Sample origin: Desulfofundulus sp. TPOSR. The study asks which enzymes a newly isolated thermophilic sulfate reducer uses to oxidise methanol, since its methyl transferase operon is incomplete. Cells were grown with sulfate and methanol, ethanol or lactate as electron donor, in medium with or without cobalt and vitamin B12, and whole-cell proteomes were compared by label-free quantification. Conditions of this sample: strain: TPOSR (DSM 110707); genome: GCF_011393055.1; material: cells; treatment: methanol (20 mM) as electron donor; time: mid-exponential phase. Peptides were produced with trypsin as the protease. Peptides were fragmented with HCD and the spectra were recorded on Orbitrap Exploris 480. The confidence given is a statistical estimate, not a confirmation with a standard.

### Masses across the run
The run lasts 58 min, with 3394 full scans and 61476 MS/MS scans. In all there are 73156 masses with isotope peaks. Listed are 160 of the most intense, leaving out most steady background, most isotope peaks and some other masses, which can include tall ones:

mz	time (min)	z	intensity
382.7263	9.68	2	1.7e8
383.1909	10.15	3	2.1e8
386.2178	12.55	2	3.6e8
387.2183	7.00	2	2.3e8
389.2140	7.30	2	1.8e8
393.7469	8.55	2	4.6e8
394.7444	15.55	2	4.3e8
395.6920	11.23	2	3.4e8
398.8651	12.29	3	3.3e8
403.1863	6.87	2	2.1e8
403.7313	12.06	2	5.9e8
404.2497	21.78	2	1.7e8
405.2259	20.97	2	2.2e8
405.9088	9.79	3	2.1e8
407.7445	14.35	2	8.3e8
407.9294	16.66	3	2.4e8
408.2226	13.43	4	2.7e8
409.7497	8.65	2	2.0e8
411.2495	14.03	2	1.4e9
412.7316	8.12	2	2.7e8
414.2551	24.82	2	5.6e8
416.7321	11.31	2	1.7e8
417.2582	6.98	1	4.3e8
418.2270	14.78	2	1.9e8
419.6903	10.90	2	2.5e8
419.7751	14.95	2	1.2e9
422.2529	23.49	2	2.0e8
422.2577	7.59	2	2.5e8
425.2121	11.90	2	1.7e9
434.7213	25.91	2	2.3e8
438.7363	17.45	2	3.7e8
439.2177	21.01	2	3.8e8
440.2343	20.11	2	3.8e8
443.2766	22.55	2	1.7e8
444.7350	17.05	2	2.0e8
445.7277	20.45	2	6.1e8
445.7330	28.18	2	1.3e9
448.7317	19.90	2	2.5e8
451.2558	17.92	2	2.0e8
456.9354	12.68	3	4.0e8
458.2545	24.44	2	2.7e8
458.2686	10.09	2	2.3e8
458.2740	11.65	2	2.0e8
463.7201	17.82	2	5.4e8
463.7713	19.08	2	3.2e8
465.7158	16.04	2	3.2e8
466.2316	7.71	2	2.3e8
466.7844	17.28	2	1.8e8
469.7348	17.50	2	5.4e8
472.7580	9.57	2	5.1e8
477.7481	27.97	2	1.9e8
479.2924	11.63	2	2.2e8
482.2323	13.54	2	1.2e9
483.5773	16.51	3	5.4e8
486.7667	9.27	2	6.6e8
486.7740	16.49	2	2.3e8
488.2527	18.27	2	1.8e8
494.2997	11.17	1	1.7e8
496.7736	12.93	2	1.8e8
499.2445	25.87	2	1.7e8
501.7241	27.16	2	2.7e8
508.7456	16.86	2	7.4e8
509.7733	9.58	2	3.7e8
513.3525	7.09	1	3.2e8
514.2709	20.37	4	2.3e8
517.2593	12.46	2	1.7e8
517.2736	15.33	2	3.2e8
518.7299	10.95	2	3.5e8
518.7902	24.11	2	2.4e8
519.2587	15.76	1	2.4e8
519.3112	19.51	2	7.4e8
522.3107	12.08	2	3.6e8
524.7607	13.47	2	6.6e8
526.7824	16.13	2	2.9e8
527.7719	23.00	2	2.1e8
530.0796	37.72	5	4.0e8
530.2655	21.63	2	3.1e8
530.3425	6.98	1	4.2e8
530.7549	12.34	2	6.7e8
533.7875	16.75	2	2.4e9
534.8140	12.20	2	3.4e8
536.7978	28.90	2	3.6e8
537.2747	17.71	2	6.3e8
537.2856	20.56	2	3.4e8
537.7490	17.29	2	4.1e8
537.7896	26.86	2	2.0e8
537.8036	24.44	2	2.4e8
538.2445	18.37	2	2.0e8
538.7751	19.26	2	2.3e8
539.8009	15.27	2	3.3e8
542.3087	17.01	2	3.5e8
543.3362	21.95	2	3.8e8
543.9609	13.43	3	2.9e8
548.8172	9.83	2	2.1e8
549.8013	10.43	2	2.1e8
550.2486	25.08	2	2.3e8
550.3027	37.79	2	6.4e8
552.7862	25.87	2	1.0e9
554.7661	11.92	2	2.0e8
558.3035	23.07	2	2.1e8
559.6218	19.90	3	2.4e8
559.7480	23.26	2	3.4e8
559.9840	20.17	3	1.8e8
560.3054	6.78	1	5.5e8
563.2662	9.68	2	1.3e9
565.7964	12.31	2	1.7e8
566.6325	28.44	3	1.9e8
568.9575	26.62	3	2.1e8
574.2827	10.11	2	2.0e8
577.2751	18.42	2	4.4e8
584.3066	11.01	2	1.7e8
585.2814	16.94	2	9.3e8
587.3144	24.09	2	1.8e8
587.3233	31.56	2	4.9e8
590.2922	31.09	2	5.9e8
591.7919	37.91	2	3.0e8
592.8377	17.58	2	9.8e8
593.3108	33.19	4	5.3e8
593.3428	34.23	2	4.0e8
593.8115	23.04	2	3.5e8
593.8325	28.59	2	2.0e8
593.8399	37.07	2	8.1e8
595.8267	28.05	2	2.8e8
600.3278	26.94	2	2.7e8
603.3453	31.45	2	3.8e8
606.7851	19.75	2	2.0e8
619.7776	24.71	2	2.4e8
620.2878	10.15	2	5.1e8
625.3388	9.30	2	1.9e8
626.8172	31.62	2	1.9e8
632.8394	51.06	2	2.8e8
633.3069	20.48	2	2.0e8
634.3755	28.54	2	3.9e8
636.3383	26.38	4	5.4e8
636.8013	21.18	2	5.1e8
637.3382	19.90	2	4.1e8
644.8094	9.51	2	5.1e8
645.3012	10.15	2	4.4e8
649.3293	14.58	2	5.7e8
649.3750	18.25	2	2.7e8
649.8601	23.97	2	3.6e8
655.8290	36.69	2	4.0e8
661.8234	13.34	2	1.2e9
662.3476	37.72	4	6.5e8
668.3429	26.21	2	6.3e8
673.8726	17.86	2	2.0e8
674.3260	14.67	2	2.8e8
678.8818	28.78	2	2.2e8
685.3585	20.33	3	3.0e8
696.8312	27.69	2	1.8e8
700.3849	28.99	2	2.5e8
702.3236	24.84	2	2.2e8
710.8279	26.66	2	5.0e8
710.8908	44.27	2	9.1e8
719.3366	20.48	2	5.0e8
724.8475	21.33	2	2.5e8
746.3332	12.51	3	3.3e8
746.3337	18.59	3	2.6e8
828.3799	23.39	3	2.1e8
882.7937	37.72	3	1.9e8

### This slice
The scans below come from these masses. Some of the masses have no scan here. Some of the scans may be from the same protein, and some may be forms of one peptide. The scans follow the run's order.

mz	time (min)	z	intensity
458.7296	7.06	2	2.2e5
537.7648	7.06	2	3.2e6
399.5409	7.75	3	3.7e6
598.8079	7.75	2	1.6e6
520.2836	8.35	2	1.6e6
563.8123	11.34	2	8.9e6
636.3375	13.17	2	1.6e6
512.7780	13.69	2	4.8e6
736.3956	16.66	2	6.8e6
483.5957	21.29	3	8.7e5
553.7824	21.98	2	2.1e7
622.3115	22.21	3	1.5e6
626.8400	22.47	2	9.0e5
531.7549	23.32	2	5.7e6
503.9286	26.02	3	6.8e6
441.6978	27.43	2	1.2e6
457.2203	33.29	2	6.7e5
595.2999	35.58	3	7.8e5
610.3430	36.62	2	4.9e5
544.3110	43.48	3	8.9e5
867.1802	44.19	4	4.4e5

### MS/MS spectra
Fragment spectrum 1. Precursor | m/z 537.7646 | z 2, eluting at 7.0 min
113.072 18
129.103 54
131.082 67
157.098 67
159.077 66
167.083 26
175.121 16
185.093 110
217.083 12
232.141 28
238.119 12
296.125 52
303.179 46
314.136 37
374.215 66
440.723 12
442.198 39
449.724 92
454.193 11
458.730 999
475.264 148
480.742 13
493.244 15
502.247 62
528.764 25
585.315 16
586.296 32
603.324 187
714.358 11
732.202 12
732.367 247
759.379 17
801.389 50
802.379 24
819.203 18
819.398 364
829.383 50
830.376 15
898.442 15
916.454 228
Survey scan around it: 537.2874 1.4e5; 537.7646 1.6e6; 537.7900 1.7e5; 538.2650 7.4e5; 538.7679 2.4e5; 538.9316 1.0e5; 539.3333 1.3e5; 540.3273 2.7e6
Peak labels:
ion	m/z
y1 +R	175.12
y2 +G	232.14
y3 +A	303.18
y4 +A	374.22
y5 +T	475.26
y6 +Q	603.32
y7 +E	732.37
y8 +S	819.40
y9 +P	916.45
y9++	458.73
y10++ +S	502.25
b2 +AS	159.08
y6-H2O	585.32
y6-NH3	586.30
y7-H2O	714.36
y8-H2O	801.39
y8-NH3	802.38
y9-H2O	898.44
y9-H2O++	449.72
y10-H2O++	493.24
b3-H2O	238.12
b5-H2O	454.19
a2	131.08
prec-H2O++	528.76
internal-SP-CO	157.10
internal-SP-H2O	167.08
internal-SP	185.09
internal-SE	217.08
internal-PSE-H2O	296.13
internal-PSE	314.14
internal-PSEQ	442.20
Sequence: ASPSEQTAAGR (99%)
Source protein: Tryptophan synthase beta chain (trpB, A0A1M6HEH4, Desulfofundulus thermosubterraneus)

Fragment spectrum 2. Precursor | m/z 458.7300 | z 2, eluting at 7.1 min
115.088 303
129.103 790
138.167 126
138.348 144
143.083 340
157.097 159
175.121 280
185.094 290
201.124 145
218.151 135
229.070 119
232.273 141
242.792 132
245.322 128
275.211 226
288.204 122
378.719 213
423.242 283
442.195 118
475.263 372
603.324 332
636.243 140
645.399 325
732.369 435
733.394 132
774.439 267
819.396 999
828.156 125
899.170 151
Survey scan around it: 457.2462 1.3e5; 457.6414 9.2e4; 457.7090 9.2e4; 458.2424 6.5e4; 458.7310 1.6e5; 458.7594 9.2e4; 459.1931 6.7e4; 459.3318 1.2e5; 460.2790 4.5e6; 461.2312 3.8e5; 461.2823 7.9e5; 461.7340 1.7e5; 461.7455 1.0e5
Against scan 1, the neutral mass is about 158.07 Da lighter. The two peak together, so the shorter may have broken off the longer in the ion source. Recurring here: that scan's y1, y5, y6, y7 and y8.
Peak labels:
ion	m/z
y1 +R	175.12
y5	475.26
y6 +Q	603.32
y7 +E	732.37
y8 +S	819.40
b2 +PS	185.09
b4 +EQ	442.20
a2	157.10
Sequence: PSEQTAAGR (99%)
Source protein: Tryptophan synthase beta chain (trpB, A0A1M6HEH4, Desulfofundulus thermosubterraneus)

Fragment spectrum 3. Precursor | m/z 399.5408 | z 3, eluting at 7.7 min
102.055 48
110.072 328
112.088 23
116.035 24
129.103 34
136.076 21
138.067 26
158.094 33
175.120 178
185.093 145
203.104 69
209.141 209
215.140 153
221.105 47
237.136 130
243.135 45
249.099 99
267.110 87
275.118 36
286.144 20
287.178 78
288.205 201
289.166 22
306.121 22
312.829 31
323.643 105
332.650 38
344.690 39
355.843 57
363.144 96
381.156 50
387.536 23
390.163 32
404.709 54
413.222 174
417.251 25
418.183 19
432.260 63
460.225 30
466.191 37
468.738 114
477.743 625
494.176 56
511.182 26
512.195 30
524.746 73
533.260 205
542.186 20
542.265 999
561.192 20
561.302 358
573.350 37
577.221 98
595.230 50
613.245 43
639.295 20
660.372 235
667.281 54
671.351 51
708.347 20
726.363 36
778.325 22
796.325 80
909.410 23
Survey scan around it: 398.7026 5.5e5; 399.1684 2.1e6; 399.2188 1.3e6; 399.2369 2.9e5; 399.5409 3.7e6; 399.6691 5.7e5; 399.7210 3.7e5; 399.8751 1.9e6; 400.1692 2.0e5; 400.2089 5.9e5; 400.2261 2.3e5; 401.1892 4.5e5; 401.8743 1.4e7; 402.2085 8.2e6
Peak labels:
ion	m/z
y1 +R	175.12
y2 +I	288.21
y3 +E	417.25
y4 +R	573.35
y4++	287.18
y5++ +D	344.69
y6++ +H	413.22
y7++ +E	477.74
y8++ +E	542.27
b2 +LE	243.14
b7	909.41
y1-NH3	158.09
y5-NH3	671.35
y6-NH3++	404.71
y7-H2O++	468.74
y8-H2O++	533.26
a2	215.14
internal-EH-H2O	249.10
internal-EH	267.11
internal-EEHD	511.18
E immonium	102.06
H immonium	110.07
R-NH3 immonium	112.09
Sequence: LEEHDREIR (99%)
Source protein: Chromosome partition protein Smc (SAMN02745219_02459, A0A1M6IZG0, Desulfofundulus thermosubterraneus)

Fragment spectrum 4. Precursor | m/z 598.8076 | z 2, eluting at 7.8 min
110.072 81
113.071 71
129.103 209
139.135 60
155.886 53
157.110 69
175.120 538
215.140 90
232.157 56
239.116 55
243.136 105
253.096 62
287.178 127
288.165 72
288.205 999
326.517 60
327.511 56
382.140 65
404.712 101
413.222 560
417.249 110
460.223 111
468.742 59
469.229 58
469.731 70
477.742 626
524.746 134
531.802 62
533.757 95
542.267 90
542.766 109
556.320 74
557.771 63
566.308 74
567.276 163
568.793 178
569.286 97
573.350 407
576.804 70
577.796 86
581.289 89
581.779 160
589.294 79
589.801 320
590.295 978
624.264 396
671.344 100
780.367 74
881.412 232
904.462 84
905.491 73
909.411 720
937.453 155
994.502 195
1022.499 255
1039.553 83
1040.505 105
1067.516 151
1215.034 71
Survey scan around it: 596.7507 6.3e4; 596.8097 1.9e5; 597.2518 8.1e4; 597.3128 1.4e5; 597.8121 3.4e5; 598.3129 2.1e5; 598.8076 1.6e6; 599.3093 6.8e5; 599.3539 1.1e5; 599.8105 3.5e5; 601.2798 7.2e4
The same neutral mass as scan 3, at another charge and at about the same time. Recurring here: scan 3's y1, y2, y3, y4, y4++, y6++, y7++ and y8++.
Peak labels:
ion	m/z
y1 +R	175.12
y2 +I	288.21
y3 +E	417.25
y4 +R	573.35
y4++	287.18
y6++ +HD	413.22
y7++ +E	477.74
y8++ +E	542.27
b2 +LE	243.14
b5 +EHD	624.26
b6 +R	780.37
b7 +E	909.41
b8 +I	1022.50
y1-H2O	157.11
y4-NH3	556.32
y5-NH3	671.34
y6-NH3++	404.71
y7-NH3	937.45
y7-H2O++	468.74
y7-NH3++	469.23
y8-NH3++	533.76
a2	215.14
a7	881.41
a8	994.50
prec-H2O++	589.80
prec-NH3++	590.30
internal-HD	253.10
internal-EHD	382.14
H immonium	110.07
y8++ iso1	542.77
Sequence: LEEHDREIR (99%)
Source protein: Chromosome partition protein Smc (SAMN02745219_02459, A0A1M6IZG0, Desulfofundulus thermosubterraneus)

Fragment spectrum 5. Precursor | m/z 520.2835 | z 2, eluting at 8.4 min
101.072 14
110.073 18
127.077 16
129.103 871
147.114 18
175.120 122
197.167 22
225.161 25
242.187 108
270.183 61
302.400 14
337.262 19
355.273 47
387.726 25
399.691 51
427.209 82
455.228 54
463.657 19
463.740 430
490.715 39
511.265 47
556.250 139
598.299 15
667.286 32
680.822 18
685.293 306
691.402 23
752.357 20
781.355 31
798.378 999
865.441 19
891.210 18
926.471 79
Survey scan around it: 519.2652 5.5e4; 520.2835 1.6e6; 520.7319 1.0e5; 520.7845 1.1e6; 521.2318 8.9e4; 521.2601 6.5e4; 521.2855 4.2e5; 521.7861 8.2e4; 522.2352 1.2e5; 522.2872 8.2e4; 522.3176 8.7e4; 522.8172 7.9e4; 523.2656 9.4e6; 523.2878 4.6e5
Peak labels:
ion	m/z
y1 +R	175.12
y3 +HD	427.21
y4 +E	556.25
y5 +E	685.29
y6 +L	798.38
y6++	399.69
y7 +K	926.47
y7++	463.74
b2 +IK	242.19
b3 +L	355.27
b7	865.44
y5-H2O	667.29
y6-NH3	781.36
y7-NH3++	455.23
b2-NH3	225.16
b3-H2O	337.26
H immonium	110.07
Sequence: IKLEEHDR (99%)
Source protein: Chromosome partition protein Smc (SAMN02745219_02459, A0A1M6IZG0, Desulfofundulus thermosubterraneus)

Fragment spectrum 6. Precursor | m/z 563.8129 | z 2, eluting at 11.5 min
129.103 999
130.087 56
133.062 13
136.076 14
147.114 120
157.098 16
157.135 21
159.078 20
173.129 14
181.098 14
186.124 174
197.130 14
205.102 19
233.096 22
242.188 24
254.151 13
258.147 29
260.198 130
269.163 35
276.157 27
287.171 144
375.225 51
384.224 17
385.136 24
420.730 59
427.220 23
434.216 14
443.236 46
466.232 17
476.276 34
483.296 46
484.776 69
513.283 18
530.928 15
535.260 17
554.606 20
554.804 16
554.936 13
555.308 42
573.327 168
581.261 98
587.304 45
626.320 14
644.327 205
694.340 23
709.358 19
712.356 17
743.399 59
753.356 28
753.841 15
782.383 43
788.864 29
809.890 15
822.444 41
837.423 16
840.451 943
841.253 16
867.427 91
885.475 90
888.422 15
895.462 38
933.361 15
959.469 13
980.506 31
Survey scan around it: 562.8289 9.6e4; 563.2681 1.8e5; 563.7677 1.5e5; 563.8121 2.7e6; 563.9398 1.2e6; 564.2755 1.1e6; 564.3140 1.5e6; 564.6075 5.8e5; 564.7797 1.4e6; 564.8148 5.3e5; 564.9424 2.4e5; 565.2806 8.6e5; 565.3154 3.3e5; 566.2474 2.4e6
Peak labels:
ion	m/z
y1 +K	147.11
y2 +L	260.20
y3 +D	375.23
y5 +PD	587.30
y6 +G	644.33
y7 +V	743.40
y8 +P	840.45
y8++	420.73
y9++ +K	484.78
y10++ +G	513.28
b2 +TG	159.08
b3 +K	287.17
b4 +P	384.22
b5 +V	483.30
b9	867.43
b9++	434.22
b10 +L	980.51
y1-H2O	129.10
y1-NH3	130.09
y2-H2O	242.19
y6-H2O	626.32
y8-H2O	822.44
b3-H2O	269.16
prec-H2O++	554.80
internal-VG	157.10
internal-GK	186.12
internal-PV	197.13
internal-PVG	254.15
internal-GPDD	385.14
internal-PVGPD	466.23
internal-PVGPDD	581.26
Sequence: TGKPVGPDDLK (99%)
Source protein: Tryptophan synthase beta chain (trpB, A0A1M6HEH4, Desulfofundulus thermosubterraneus)

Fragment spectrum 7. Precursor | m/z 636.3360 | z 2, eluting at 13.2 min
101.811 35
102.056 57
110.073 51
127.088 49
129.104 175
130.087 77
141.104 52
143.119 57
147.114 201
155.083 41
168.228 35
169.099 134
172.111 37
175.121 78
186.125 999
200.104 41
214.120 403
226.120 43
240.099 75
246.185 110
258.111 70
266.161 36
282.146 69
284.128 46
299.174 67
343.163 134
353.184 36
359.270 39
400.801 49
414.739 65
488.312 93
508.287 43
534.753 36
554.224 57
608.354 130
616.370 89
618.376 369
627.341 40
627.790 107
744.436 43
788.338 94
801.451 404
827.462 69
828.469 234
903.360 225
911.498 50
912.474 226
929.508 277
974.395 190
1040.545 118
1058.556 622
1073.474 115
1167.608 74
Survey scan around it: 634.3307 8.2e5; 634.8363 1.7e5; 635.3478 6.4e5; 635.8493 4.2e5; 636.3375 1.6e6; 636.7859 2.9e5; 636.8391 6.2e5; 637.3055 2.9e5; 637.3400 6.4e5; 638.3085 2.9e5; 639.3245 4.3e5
Peak labels:
ion	m/z
y1 +K	147.11
y2 +V	246.19
y3 +L	359.27
y4 +E	488.31
y5 +Q	616.37
y6 +Q	744.44
y7 +G	801.45
y8 +Q	929.51
y9 +E	1058.56
b2 +NV	214.12
b3 +E	343.16
y1-H2O	129.10
y1-NH3	130.09
y8-H2O	911.50
y8-NH3	912.47
y9-H2O	1040.55
a2	186.13
prec-H2O++	627.34
internal-EQ-H2O	240.10
internal-EQ	258.11
E immonium	102.06
Sequence: NVEQGQQELVK (99%)
Source protein: Chromosome partition protein Smc (SAMN02745219_02459, A0A1M6IZG0, Desulfofundulus thermosubterraneus)

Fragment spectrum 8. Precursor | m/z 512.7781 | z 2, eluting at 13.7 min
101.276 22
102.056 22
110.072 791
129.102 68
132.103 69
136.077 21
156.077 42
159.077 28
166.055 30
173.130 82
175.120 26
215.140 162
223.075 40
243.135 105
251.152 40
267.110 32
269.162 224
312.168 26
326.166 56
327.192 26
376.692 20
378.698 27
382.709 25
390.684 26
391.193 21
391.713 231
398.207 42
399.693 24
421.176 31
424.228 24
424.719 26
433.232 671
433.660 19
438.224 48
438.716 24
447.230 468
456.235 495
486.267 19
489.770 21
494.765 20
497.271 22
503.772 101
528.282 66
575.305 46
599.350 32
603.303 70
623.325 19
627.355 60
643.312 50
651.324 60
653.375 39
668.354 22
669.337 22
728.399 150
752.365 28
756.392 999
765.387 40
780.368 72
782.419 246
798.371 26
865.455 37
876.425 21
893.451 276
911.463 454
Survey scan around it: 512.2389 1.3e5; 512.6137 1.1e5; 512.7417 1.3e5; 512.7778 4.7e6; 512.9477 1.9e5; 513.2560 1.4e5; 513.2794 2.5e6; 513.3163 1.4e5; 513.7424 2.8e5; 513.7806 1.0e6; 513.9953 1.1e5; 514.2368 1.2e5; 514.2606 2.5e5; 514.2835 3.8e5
Peak labels:
ion	m/z
y1 +L	132.10
y2 +H	269.16
y3 +E	398.21
y4 +V	497.27
y5 +R	653.38
y5++	327.19
y6 +E	782.42
y6++	391.71
y7 +E	911.46
y7++	456.24
b2 +IE	243.14
b4 +ER	528.28
b5 +V	627.36
b6 +E	756.39
b6++	378.70
b7 +H	893.45
b7++	447.23
y2-H2O	251.15
y6-NH3	765.39
y6-H2O++	382.71
b7-NH3	876.43
b7-H2O++	438.22
b7-NH3++	438.72
a2	215.14
a5	599.35
a6	728.40
a7	865.46
prec-H2O++	503.77
internal-EH	267.11
E immonium	102.06
H immonium	110.07
Sequence: IEERVEHL (99%)
Source protein: Chromosome partition protein Smc (SAMN02745219_02459, A0A1M6IZG0, Desulfofundulus thermosubterraneus)

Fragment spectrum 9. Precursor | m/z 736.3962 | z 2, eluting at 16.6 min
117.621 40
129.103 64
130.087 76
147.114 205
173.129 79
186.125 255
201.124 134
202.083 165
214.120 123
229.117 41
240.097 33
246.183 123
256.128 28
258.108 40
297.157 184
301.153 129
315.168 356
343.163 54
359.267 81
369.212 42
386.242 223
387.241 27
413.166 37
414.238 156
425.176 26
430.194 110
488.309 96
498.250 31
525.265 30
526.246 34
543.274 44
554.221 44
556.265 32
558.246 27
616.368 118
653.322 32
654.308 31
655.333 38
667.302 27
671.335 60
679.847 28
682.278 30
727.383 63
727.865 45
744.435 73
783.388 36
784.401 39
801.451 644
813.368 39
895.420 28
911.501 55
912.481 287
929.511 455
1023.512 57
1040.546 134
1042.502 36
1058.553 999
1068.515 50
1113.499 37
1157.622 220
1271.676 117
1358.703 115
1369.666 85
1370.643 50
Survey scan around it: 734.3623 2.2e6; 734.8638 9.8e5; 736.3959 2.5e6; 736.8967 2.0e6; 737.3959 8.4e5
Compared with scan 7, this peptide measures about 200.12 Da heavier. The peaks in common include that scan's y2, y3, y4, y5, y6, y7, y8 and y9. Moved by the same mass: scan 7's b2 to 414.24 (b4 here), b3 to 543.27 (b5 here).
Peak labels:
ion	m/z
y1 +K	147.11
y2 +V	246.18
y3 +L	359.27
y4 +E	488.31
y5 +Q	616.37
y6 +Q	744.44
y7 +G	801.45
y8 +Q	929.51
y9 +E	1058.55
y10 +V	1157.62
y11 +N	1271.68
y12 +S	1358.70
y12++	679.85
b2 +IS	201.12
b3 +N	315.17
b4 +V	414.24
b5 +E	543.27
b6 +Q	671.34
y1-H2O	129.10
y1-NH3	130.09
y8-H2O	911.50
y8-NH3	912.48
y9-H2O	1040.55
b3-H2O	297.16
b5-H2O	525.27
b5-NH3	526.25
b6-H2O	653.32
b6-NH3	654.31
a2	173.13
a4	386.24
prec-H2O++	727.38
internal-NV-CO	186.13
internal-SN	202.08
internal-NV	214.12
internal-VE	229.12
internal-EQ-H2O	240.10
internal-EQ	258.11
internal-SNV	301.15
internal-NVE	343.16
internal-SNVE	430.19
Sequence: ISNVEQGQQELVK (99%)
Source protein: Chromosome partition protein Smc (SAMN02745219_02459, A0A1M6IZG0, Desulfofundulus thermosubterraneus)

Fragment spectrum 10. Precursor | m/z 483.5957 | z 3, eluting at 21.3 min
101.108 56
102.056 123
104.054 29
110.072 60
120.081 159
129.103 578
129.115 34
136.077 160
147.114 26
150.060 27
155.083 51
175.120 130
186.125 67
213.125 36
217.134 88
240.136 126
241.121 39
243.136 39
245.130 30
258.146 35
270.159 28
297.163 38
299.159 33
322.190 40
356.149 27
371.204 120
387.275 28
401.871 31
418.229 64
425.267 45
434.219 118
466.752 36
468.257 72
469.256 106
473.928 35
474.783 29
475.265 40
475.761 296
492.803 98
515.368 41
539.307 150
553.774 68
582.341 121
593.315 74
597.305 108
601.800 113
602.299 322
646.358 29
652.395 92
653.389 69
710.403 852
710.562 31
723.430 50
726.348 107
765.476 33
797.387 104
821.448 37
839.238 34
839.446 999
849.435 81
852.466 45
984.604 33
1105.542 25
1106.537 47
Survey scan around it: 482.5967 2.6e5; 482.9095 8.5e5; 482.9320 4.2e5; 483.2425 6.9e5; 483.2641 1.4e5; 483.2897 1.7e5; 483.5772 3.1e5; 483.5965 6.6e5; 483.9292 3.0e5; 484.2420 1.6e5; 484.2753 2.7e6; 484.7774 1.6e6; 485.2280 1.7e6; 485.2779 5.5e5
Peak labels:
ion	m/z
y1 +R	175.12
y3 +HL	425.27
y4 +N	539.31
y4++	270.16
y5 +L	652.40
y6 +A	723.43
y7 +E	852.47
b3 +RVD	371.20
b4 +P	468.26
b5 +E	597.31
b5++	299.16
b6 +E	726.35
b7 +A	797.39
y7-NH3++	418.23
b2-NH3++	120.08
a1	129.12
internal-PEE	356.15
E immonium	102.06
H immonium	110.07
Sequence: RVDPEEALNHLR (99%)
Source protein: Transcription antitermination protein NusB (nusB, A0A1M6I593, Desulfofundulus thermosubterraneus)

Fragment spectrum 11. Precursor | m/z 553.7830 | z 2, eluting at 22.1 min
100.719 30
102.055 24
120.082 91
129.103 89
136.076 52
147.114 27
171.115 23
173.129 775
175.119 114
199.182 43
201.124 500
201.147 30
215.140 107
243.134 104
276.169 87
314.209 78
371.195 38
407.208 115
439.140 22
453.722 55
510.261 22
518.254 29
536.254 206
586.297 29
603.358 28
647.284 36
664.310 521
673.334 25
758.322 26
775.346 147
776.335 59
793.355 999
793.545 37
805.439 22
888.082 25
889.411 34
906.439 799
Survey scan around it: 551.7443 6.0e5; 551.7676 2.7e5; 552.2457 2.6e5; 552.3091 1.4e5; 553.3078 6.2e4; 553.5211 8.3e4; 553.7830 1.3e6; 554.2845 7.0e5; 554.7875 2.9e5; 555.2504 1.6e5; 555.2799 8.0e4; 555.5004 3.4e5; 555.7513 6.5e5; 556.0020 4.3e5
Peak labels:
ion	m/z
y1 +R	175.12
y2 +T	276.17
y3 +M	407.21
y4 +E	536.25
y5 +Q	664.31
y6 +E	793.36
y7 +I	906.44
y7++	453.72
y8++ +L	510.26
b2 +SL	201.12
b3 +I	314.21
y5-NH3	647.28
y6-H2O	775.35
y7-NH3	889.41
a2	173.13
internal-IE-CO	215.14
internal-IE	243.13
internal-IEQ	371.20
E immonium	102.06
Sequence: SLIEQEMTR (99%)
Source protein: Tryptophan synthase beta chain (trpB, A0A1M6HEH4, Desulfofundulus thermosubterraneus)

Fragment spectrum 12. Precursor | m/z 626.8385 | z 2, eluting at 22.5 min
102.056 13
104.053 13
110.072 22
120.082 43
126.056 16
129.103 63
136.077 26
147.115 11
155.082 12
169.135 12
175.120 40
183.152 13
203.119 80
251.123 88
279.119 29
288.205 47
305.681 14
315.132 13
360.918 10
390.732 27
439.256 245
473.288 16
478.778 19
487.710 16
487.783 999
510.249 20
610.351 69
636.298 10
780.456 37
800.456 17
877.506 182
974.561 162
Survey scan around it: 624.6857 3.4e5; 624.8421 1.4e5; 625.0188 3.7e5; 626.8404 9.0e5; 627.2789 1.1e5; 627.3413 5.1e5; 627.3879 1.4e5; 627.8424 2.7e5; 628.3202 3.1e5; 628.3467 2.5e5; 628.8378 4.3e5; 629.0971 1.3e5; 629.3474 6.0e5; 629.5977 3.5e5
Peak labels:
ion	m/z
y1 +R	175.12
y2 +L	288.21
y5 +AGG	473.29
y6 +H	610.35
y6++	305.68
y8 +GI	780.46
y8++	390.73
y9 +P	877.51
y9++	439.26
y10 +P	974.56
y10++	487.78
b2 +FM	279.12
a2	251.12
internal-PG	155.08
M immonium	104.05
H immonium	110.07
F immonium	120.08
Sequence: FMPPGIHAGGLR (99%)
Source protein: Tryptophan synthase beta chain (trpB, A0A1M6HEH4, Desulfofundulus thermosubterraneus)

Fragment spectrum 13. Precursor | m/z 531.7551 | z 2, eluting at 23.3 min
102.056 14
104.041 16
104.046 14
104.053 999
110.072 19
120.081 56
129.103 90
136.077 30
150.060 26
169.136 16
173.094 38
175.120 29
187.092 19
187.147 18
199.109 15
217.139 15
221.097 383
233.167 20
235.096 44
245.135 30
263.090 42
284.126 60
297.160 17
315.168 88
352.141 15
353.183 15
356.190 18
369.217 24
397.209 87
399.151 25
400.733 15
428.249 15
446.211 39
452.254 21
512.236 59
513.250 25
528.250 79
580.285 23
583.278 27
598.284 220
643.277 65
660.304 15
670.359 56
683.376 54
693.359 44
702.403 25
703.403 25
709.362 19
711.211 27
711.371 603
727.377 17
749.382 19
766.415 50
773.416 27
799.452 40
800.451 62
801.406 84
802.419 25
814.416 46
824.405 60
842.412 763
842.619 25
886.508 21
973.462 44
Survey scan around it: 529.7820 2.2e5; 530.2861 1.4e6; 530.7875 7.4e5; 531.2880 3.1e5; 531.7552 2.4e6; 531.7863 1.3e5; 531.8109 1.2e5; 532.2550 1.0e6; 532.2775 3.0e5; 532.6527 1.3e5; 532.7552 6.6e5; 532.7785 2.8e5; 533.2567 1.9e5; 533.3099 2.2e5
Peak labels:
ion	m/z
y2 +MA	221.10
y3 +M	352.14
b3 +KAD	315.17
b6 +PGE	598.28
b7 +L	711.37
b7++	356.19
b8 +M	842.41
b9 +M	973.46
b3-H2O	297.16
b7-H2O	693.36
b8-H2O	824.41
a7	683.38
a8	814.42
internal-LM-CO	217.14
internal-MM-CO	235.10
internal-LM	245.14
internal-MM	263.09
internal-ADP	284.13
internal-PGEL	397.21
internal-DPGE	399.15
internal-PGELM	528.25
E immonium	102.06
M immonium	104.05
Sequence: KADPGELMMA (98%)
Source protein: Quinone-modifying oxidoreductase subunit QmoC (SAMN02745219_03062, A0A1M6L5C9, Desulfofundulus thermosubterraneus)

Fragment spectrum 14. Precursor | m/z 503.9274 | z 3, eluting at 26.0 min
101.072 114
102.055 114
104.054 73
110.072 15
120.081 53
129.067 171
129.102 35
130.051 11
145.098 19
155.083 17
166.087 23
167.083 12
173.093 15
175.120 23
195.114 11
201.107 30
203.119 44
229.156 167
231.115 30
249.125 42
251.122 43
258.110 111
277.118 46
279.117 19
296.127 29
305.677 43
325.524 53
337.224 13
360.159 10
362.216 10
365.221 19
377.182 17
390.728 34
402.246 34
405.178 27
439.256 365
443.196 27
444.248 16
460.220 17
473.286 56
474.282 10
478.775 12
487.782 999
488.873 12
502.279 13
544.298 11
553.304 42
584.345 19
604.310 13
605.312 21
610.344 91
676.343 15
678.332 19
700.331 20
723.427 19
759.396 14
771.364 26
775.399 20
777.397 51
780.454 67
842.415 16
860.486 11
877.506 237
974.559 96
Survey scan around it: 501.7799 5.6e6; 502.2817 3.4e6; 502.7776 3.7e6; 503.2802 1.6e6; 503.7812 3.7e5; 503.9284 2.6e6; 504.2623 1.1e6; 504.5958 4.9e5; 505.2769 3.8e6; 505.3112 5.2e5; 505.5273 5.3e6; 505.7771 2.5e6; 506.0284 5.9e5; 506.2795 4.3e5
Relative to scan 12, the neutral mass is about 257.10 Da heavier. Recurring here: scan 12's y6, y6++, y8, y8++, y9, y9++, y10 and y10++.
Peak labels:
ion	m/z
y1 +R	175.12
y4 +GGL	402.25
y5 +A	473.29
y6 +H	610.34
y6++	305.68
y7 +I	723.43
y7++	362.22
y8 +G	780.45
y8++	390.73
y9 +P	877.51
y9++	439.26
y10 +P	974.56
y10++	487.78
y11++ +M	553.30
b2 +GA	129.07
b3 +E	258.11
b4 +F	405.18
y9-NH3	860.49
a2	101.07
a4	377.18
internal-PG	155.08
internal-PP	195.11
internal-EF-CO	249.13
internal-FM-CO	251.12
internal-EF	277.12
internal-FM	279.12
internal-PPGI	365.22
internal-PPGIH	502.28
E immonium	102.06
M immonium	104.05
H immonium	110.07
F immonium	120.08
Sequence: GAEFMPPGIHAGGLR (99%)
Source protein: Tryptophan synthase beta chain (trpB, A0A1M6HEH4, Desulfofundulus thermosubterraneus)

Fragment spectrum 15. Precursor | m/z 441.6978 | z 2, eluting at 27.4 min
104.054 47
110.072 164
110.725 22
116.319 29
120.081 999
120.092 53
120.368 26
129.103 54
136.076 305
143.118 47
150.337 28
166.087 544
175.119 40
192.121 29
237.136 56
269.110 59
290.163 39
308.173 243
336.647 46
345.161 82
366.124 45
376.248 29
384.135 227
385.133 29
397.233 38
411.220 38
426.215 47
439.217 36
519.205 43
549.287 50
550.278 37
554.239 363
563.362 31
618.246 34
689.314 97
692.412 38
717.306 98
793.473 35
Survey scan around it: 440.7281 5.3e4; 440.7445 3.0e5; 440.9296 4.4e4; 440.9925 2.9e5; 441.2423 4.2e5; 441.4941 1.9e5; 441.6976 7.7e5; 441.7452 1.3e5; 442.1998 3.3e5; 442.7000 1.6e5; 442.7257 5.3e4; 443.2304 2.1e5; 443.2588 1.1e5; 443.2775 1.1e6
Peak labels:
ion	m/z
y1 +F	166.09
b3 +AVH	308.17
b4 +M	439.22
b5 +D	554.24
b6 +Y	717.31
b3-H2O	290.16
a2	143.12
a4	411.22
a6	689.31
internal-VH	237.14
internal-HM	269.11
internal-HMD	384.14
M immonium	104.05
H immonium	110.07
F immonium	120.08
Y immonium	136.08
Sequence: AVHMDYF (85%)
Source protein: Chromosome partition protein Smc (SAMN02745219_02459, A0A1M6IZG0, Desulfofundulus thermosubterraneus)

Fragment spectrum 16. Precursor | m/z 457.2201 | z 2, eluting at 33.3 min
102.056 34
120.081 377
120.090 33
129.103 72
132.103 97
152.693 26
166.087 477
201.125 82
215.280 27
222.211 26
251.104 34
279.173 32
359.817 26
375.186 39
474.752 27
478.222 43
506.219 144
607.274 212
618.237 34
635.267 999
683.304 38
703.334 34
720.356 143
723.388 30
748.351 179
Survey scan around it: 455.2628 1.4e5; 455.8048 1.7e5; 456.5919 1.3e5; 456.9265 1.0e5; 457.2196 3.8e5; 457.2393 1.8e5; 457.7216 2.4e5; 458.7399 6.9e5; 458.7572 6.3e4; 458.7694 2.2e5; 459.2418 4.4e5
Peak labels:
ion	m/z
y1 +F	166.09
y2 +I	279.17
b3 +RSM	375.19
b4 +M	506.22
b5 +E	635.27
b6 +I	748.35
b5-NH3	618.24
a5	607.27
a6	720.36
E immonium	102.06
F immonium	120.08
Sequence: RSMMEIF (90%)
Source protein: Tryptophan synthase beta chain (trpB, A0A1M6HEH4, Desulfofundulus thermosubterraneus)

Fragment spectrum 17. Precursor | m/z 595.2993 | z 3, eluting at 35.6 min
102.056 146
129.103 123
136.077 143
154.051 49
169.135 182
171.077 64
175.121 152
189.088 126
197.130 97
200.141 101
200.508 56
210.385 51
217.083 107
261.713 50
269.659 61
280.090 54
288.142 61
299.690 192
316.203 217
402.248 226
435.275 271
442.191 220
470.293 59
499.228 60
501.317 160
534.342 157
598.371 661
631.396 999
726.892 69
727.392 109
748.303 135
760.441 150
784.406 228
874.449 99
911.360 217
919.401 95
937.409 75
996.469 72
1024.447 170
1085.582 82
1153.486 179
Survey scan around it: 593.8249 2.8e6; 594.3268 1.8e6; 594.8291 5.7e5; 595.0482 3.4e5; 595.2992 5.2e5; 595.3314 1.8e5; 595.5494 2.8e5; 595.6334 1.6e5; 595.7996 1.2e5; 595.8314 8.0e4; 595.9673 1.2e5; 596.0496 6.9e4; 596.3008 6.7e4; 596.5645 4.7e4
Peak labels:
ion	m/z
y1 +R	175.12
y3 +FI	435.28
y4 +V	534.34
y5 +P	631.40
y5++	316.20
y6 +E	760.44
y11++	726.89
y12++ +D	784.41
b2 +SE	217.08
b6	748.30
b7 +Y	911.36
b8 +L	1024.45
b9 +E	1153.49
a2	189.09
internal-PV-CO	169.14
internal-PV	197.13
E immonium	102.06
Y immonium	136.08
y11++ iso1	727.39
Sequence: SEDMREYLEPVFIR (99%)
Source protein: Thymidylate synthase (SAMN02745219_02458, A0A1M6IZ61, Desulfofundulus thermosubterraneus)

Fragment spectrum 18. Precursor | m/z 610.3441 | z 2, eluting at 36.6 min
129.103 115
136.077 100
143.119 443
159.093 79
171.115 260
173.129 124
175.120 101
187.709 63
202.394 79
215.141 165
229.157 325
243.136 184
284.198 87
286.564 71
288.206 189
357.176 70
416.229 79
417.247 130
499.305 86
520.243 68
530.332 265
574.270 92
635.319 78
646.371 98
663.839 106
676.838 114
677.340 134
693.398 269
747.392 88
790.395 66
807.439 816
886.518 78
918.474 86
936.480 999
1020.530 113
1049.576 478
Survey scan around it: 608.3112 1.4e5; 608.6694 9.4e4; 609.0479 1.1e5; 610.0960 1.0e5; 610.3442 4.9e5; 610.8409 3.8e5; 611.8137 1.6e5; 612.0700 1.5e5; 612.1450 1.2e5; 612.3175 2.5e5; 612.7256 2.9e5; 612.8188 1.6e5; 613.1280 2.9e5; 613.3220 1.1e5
Peak labels:
ion	m/z
y1 +R	175.12
y2 +L	288.21
y3 +E	417.25
y4 +L	530.33
y5 +Y	693.40
y6 +N	807.44
y7 +E	936.48
y8 +I	1049.58
b2 +GI	171.12
b3 +I	284.20
y7-H2O	918.47
a2	143.12
internal-IE-CO	215.14
internal-IE	243.14
internal-IEN	357.18
internal-IENY	520.24
Y immonium	136.08
Sequence: GIIENYLELR (99%)
Source protein: Glutamine--fructose-6-phosphate aminotransferase [isomerizing] (glmS, A0A1M6E4Q7, Desulfofundulus thermosubterraneus)

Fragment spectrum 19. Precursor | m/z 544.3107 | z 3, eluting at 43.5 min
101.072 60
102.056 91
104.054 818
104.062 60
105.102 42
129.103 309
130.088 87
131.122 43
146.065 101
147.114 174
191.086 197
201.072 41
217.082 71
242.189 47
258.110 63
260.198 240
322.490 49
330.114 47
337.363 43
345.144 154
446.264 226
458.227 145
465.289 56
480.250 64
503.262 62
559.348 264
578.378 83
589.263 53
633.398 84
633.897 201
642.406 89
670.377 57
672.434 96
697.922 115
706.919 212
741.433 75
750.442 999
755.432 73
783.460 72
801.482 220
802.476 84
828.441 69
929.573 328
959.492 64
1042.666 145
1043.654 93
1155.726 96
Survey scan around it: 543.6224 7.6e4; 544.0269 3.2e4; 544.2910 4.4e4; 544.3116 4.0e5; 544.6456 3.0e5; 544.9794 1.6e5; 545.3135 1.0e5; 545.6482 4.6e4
Peak labels:
ion	m/z
y1 +K	147.11
y2 +L	260.20
y4 +GE	446.26
y5 +L	559.35
y6 +I	672.43
y7 +E	801.48
y8 +K	929.57
y8++	465.29
y9 +L	1042.67
y10++ +L	578.38
y11++ +Q	642.41
y12++ +E	706.92
y13++ +S	750.44
b5	589.26
b8 +LKE	959.49
b8++	480.25
y1-H2O	129.10
y1-NH3	130.09
y2-H2O	242.19
y7-H2O	783.46
y11-H2O++	633.40
y11-NH3++	633.90
y12-H2O++	697.92
y13-H2O++	741.43
b2-H2O	201.07
b3-H2O	330.11
a2	191.09
internal-SE	217.08
internal-EQ	258.11
internal-SEQ	345.14
internal-SEQL	458.23
Q immonium	101.07
E immonium	102.06
M immonium	104.05
Sequence: MSEQLLKEILGELK (99%)
Source protein: Chromosome partition protein Smc (SAMN02745219_02459, A0A1M6IZG0, Desulfofundulus thermosubterraneus)

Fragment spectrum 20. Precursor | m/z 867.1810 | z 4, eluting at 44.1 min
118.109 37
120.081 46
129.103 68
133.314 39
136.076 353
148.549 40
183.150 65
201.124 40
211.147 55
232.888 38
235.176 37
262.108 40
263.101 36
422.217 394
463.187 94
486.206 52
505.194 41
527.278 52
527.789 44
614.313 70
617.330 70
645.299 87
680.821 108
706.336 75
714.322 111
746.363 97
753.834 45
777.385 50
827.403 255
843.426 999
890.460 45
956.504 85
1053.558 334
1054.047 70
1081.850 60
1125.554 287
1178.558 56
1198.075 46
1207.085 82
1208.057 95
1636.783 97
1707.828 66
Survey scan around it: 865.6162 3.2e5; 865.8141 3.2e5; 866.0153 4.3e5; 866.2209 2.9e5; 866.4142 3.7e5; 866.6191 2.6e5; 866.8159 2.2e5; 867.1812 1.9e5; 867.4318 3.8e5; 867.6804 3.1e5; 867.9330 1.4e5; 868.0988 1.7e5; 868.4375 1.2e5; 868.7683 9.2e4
Peak labels:
ion	m/z
y5	617.33
y6 +E	746.36
y7 +P	843.43
y7++	422.22
y8 +L	956.50
y9 +P	1053.56
y9++	527.28
b5	486.21
b7 +LD	714.32
b8 +L	827.40
b12++	645.30
b13++ +A	680.82
b15 +YL	1636.78
b16 +A	1707.83
b21++	1125.55
b22++ +Y	1207.09
b22-H2O++	1198.08
internal-LP-CO	183.15
internal-LP	211.15
internal-PSYD	463.19
internal-EDYP	505.19
F immonium	120.08
Y immonium	136.08
Sequence: SGHGFLDLPSYDAYLAGKLEDYPLPEEELAR (90%)
Source protein: Tryptophan synthase beta chain (trpB, A0A1M6HEH4, Desulfofundulus thermosubterraneus)

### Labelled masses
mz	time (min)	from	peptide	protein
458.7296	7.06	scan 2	PSEQTAAGR	trpB
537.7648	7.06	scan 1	ASPSEQTAAGR	trpB
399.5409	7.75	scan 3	LEEHDREIR	Chromosome partition protein Smc (A0A1M6IZG0)
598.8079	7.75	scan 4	LEEHDREIR	Chromosome partition protein Smc (A0A1M6IZG0)
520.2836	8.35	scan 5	IKLEEHDR	Chromosome partition protein Smc (A0A1M6IZG0)
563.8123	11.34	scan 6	TGKPVGPDDLK	trpB
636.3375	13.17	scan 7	NVEQGQQELVK	Chromosome partition protein Smc (A0A1M6IZG0)
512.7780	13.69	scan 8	IEERVEHL	Chromosome partition protein Smc (A0A1M6IZG0)
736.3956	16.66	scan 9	ISNVEQGQQELVK	Chromosome partition protein Smc (A0A1M6IZG0)
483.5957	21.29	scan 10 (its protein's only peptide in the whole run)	RVDPEEALNHLR	nusB (rests on one peptide)
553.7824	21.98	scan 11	SLIEQEMTR	trpB
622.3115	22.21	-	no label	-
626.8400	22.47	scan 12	FMPPGIHAGGLR	trpB
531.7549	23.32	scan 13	KADPGELMMA	Quinone-modifying oxidoreductase subunit QmoC (A0A1M6L5C9)
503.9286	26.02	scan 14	GAEFMPPGIHAGGLR	trpB
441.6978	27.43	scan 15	AVHMDYF	Chromosome partition protein Smc (A0A1M6IZG0)
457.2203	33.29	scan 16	RSMMEIF	trpB
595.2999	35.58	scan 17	SEDMREYLEPVFIR	Thymidylate synthase (A0A1M6IZ61)
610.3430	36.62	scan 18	GIIENYLELR	glmS
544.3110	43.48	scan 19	MSEQLLKEILGELK	Chromosome partition protein Smc (A0A1M6IZG0)
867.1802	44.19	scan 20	SGHGFLDLPSYDAYLAGKLEDYPLPEEELAR	trpB

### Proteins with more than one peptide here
- Scans 1, 2, 6, 11, 12, 14, 16 and 20: 8 peptides of Tryptophan synthase beta chain (trpB, A0A1M6HEH4, Desulfofundulus thermosubterraneus). These scans cover residues 36-46, 52-60, 171-177, 183-193, 325-339 and 413-443 of its 454 residues.
- Scans 3, 4, 5, 7, 8, 9, 15 and 19: 7 peptides of Chromosome partition protein Smc (SAMN02745219_02459, A0A1M6IZG0, Desulfofundulus thermosubterraneus). These scans cover residues 1-14, 57-67, 104-116, 204-210, 220-227 and 236-246 of its 255 residues.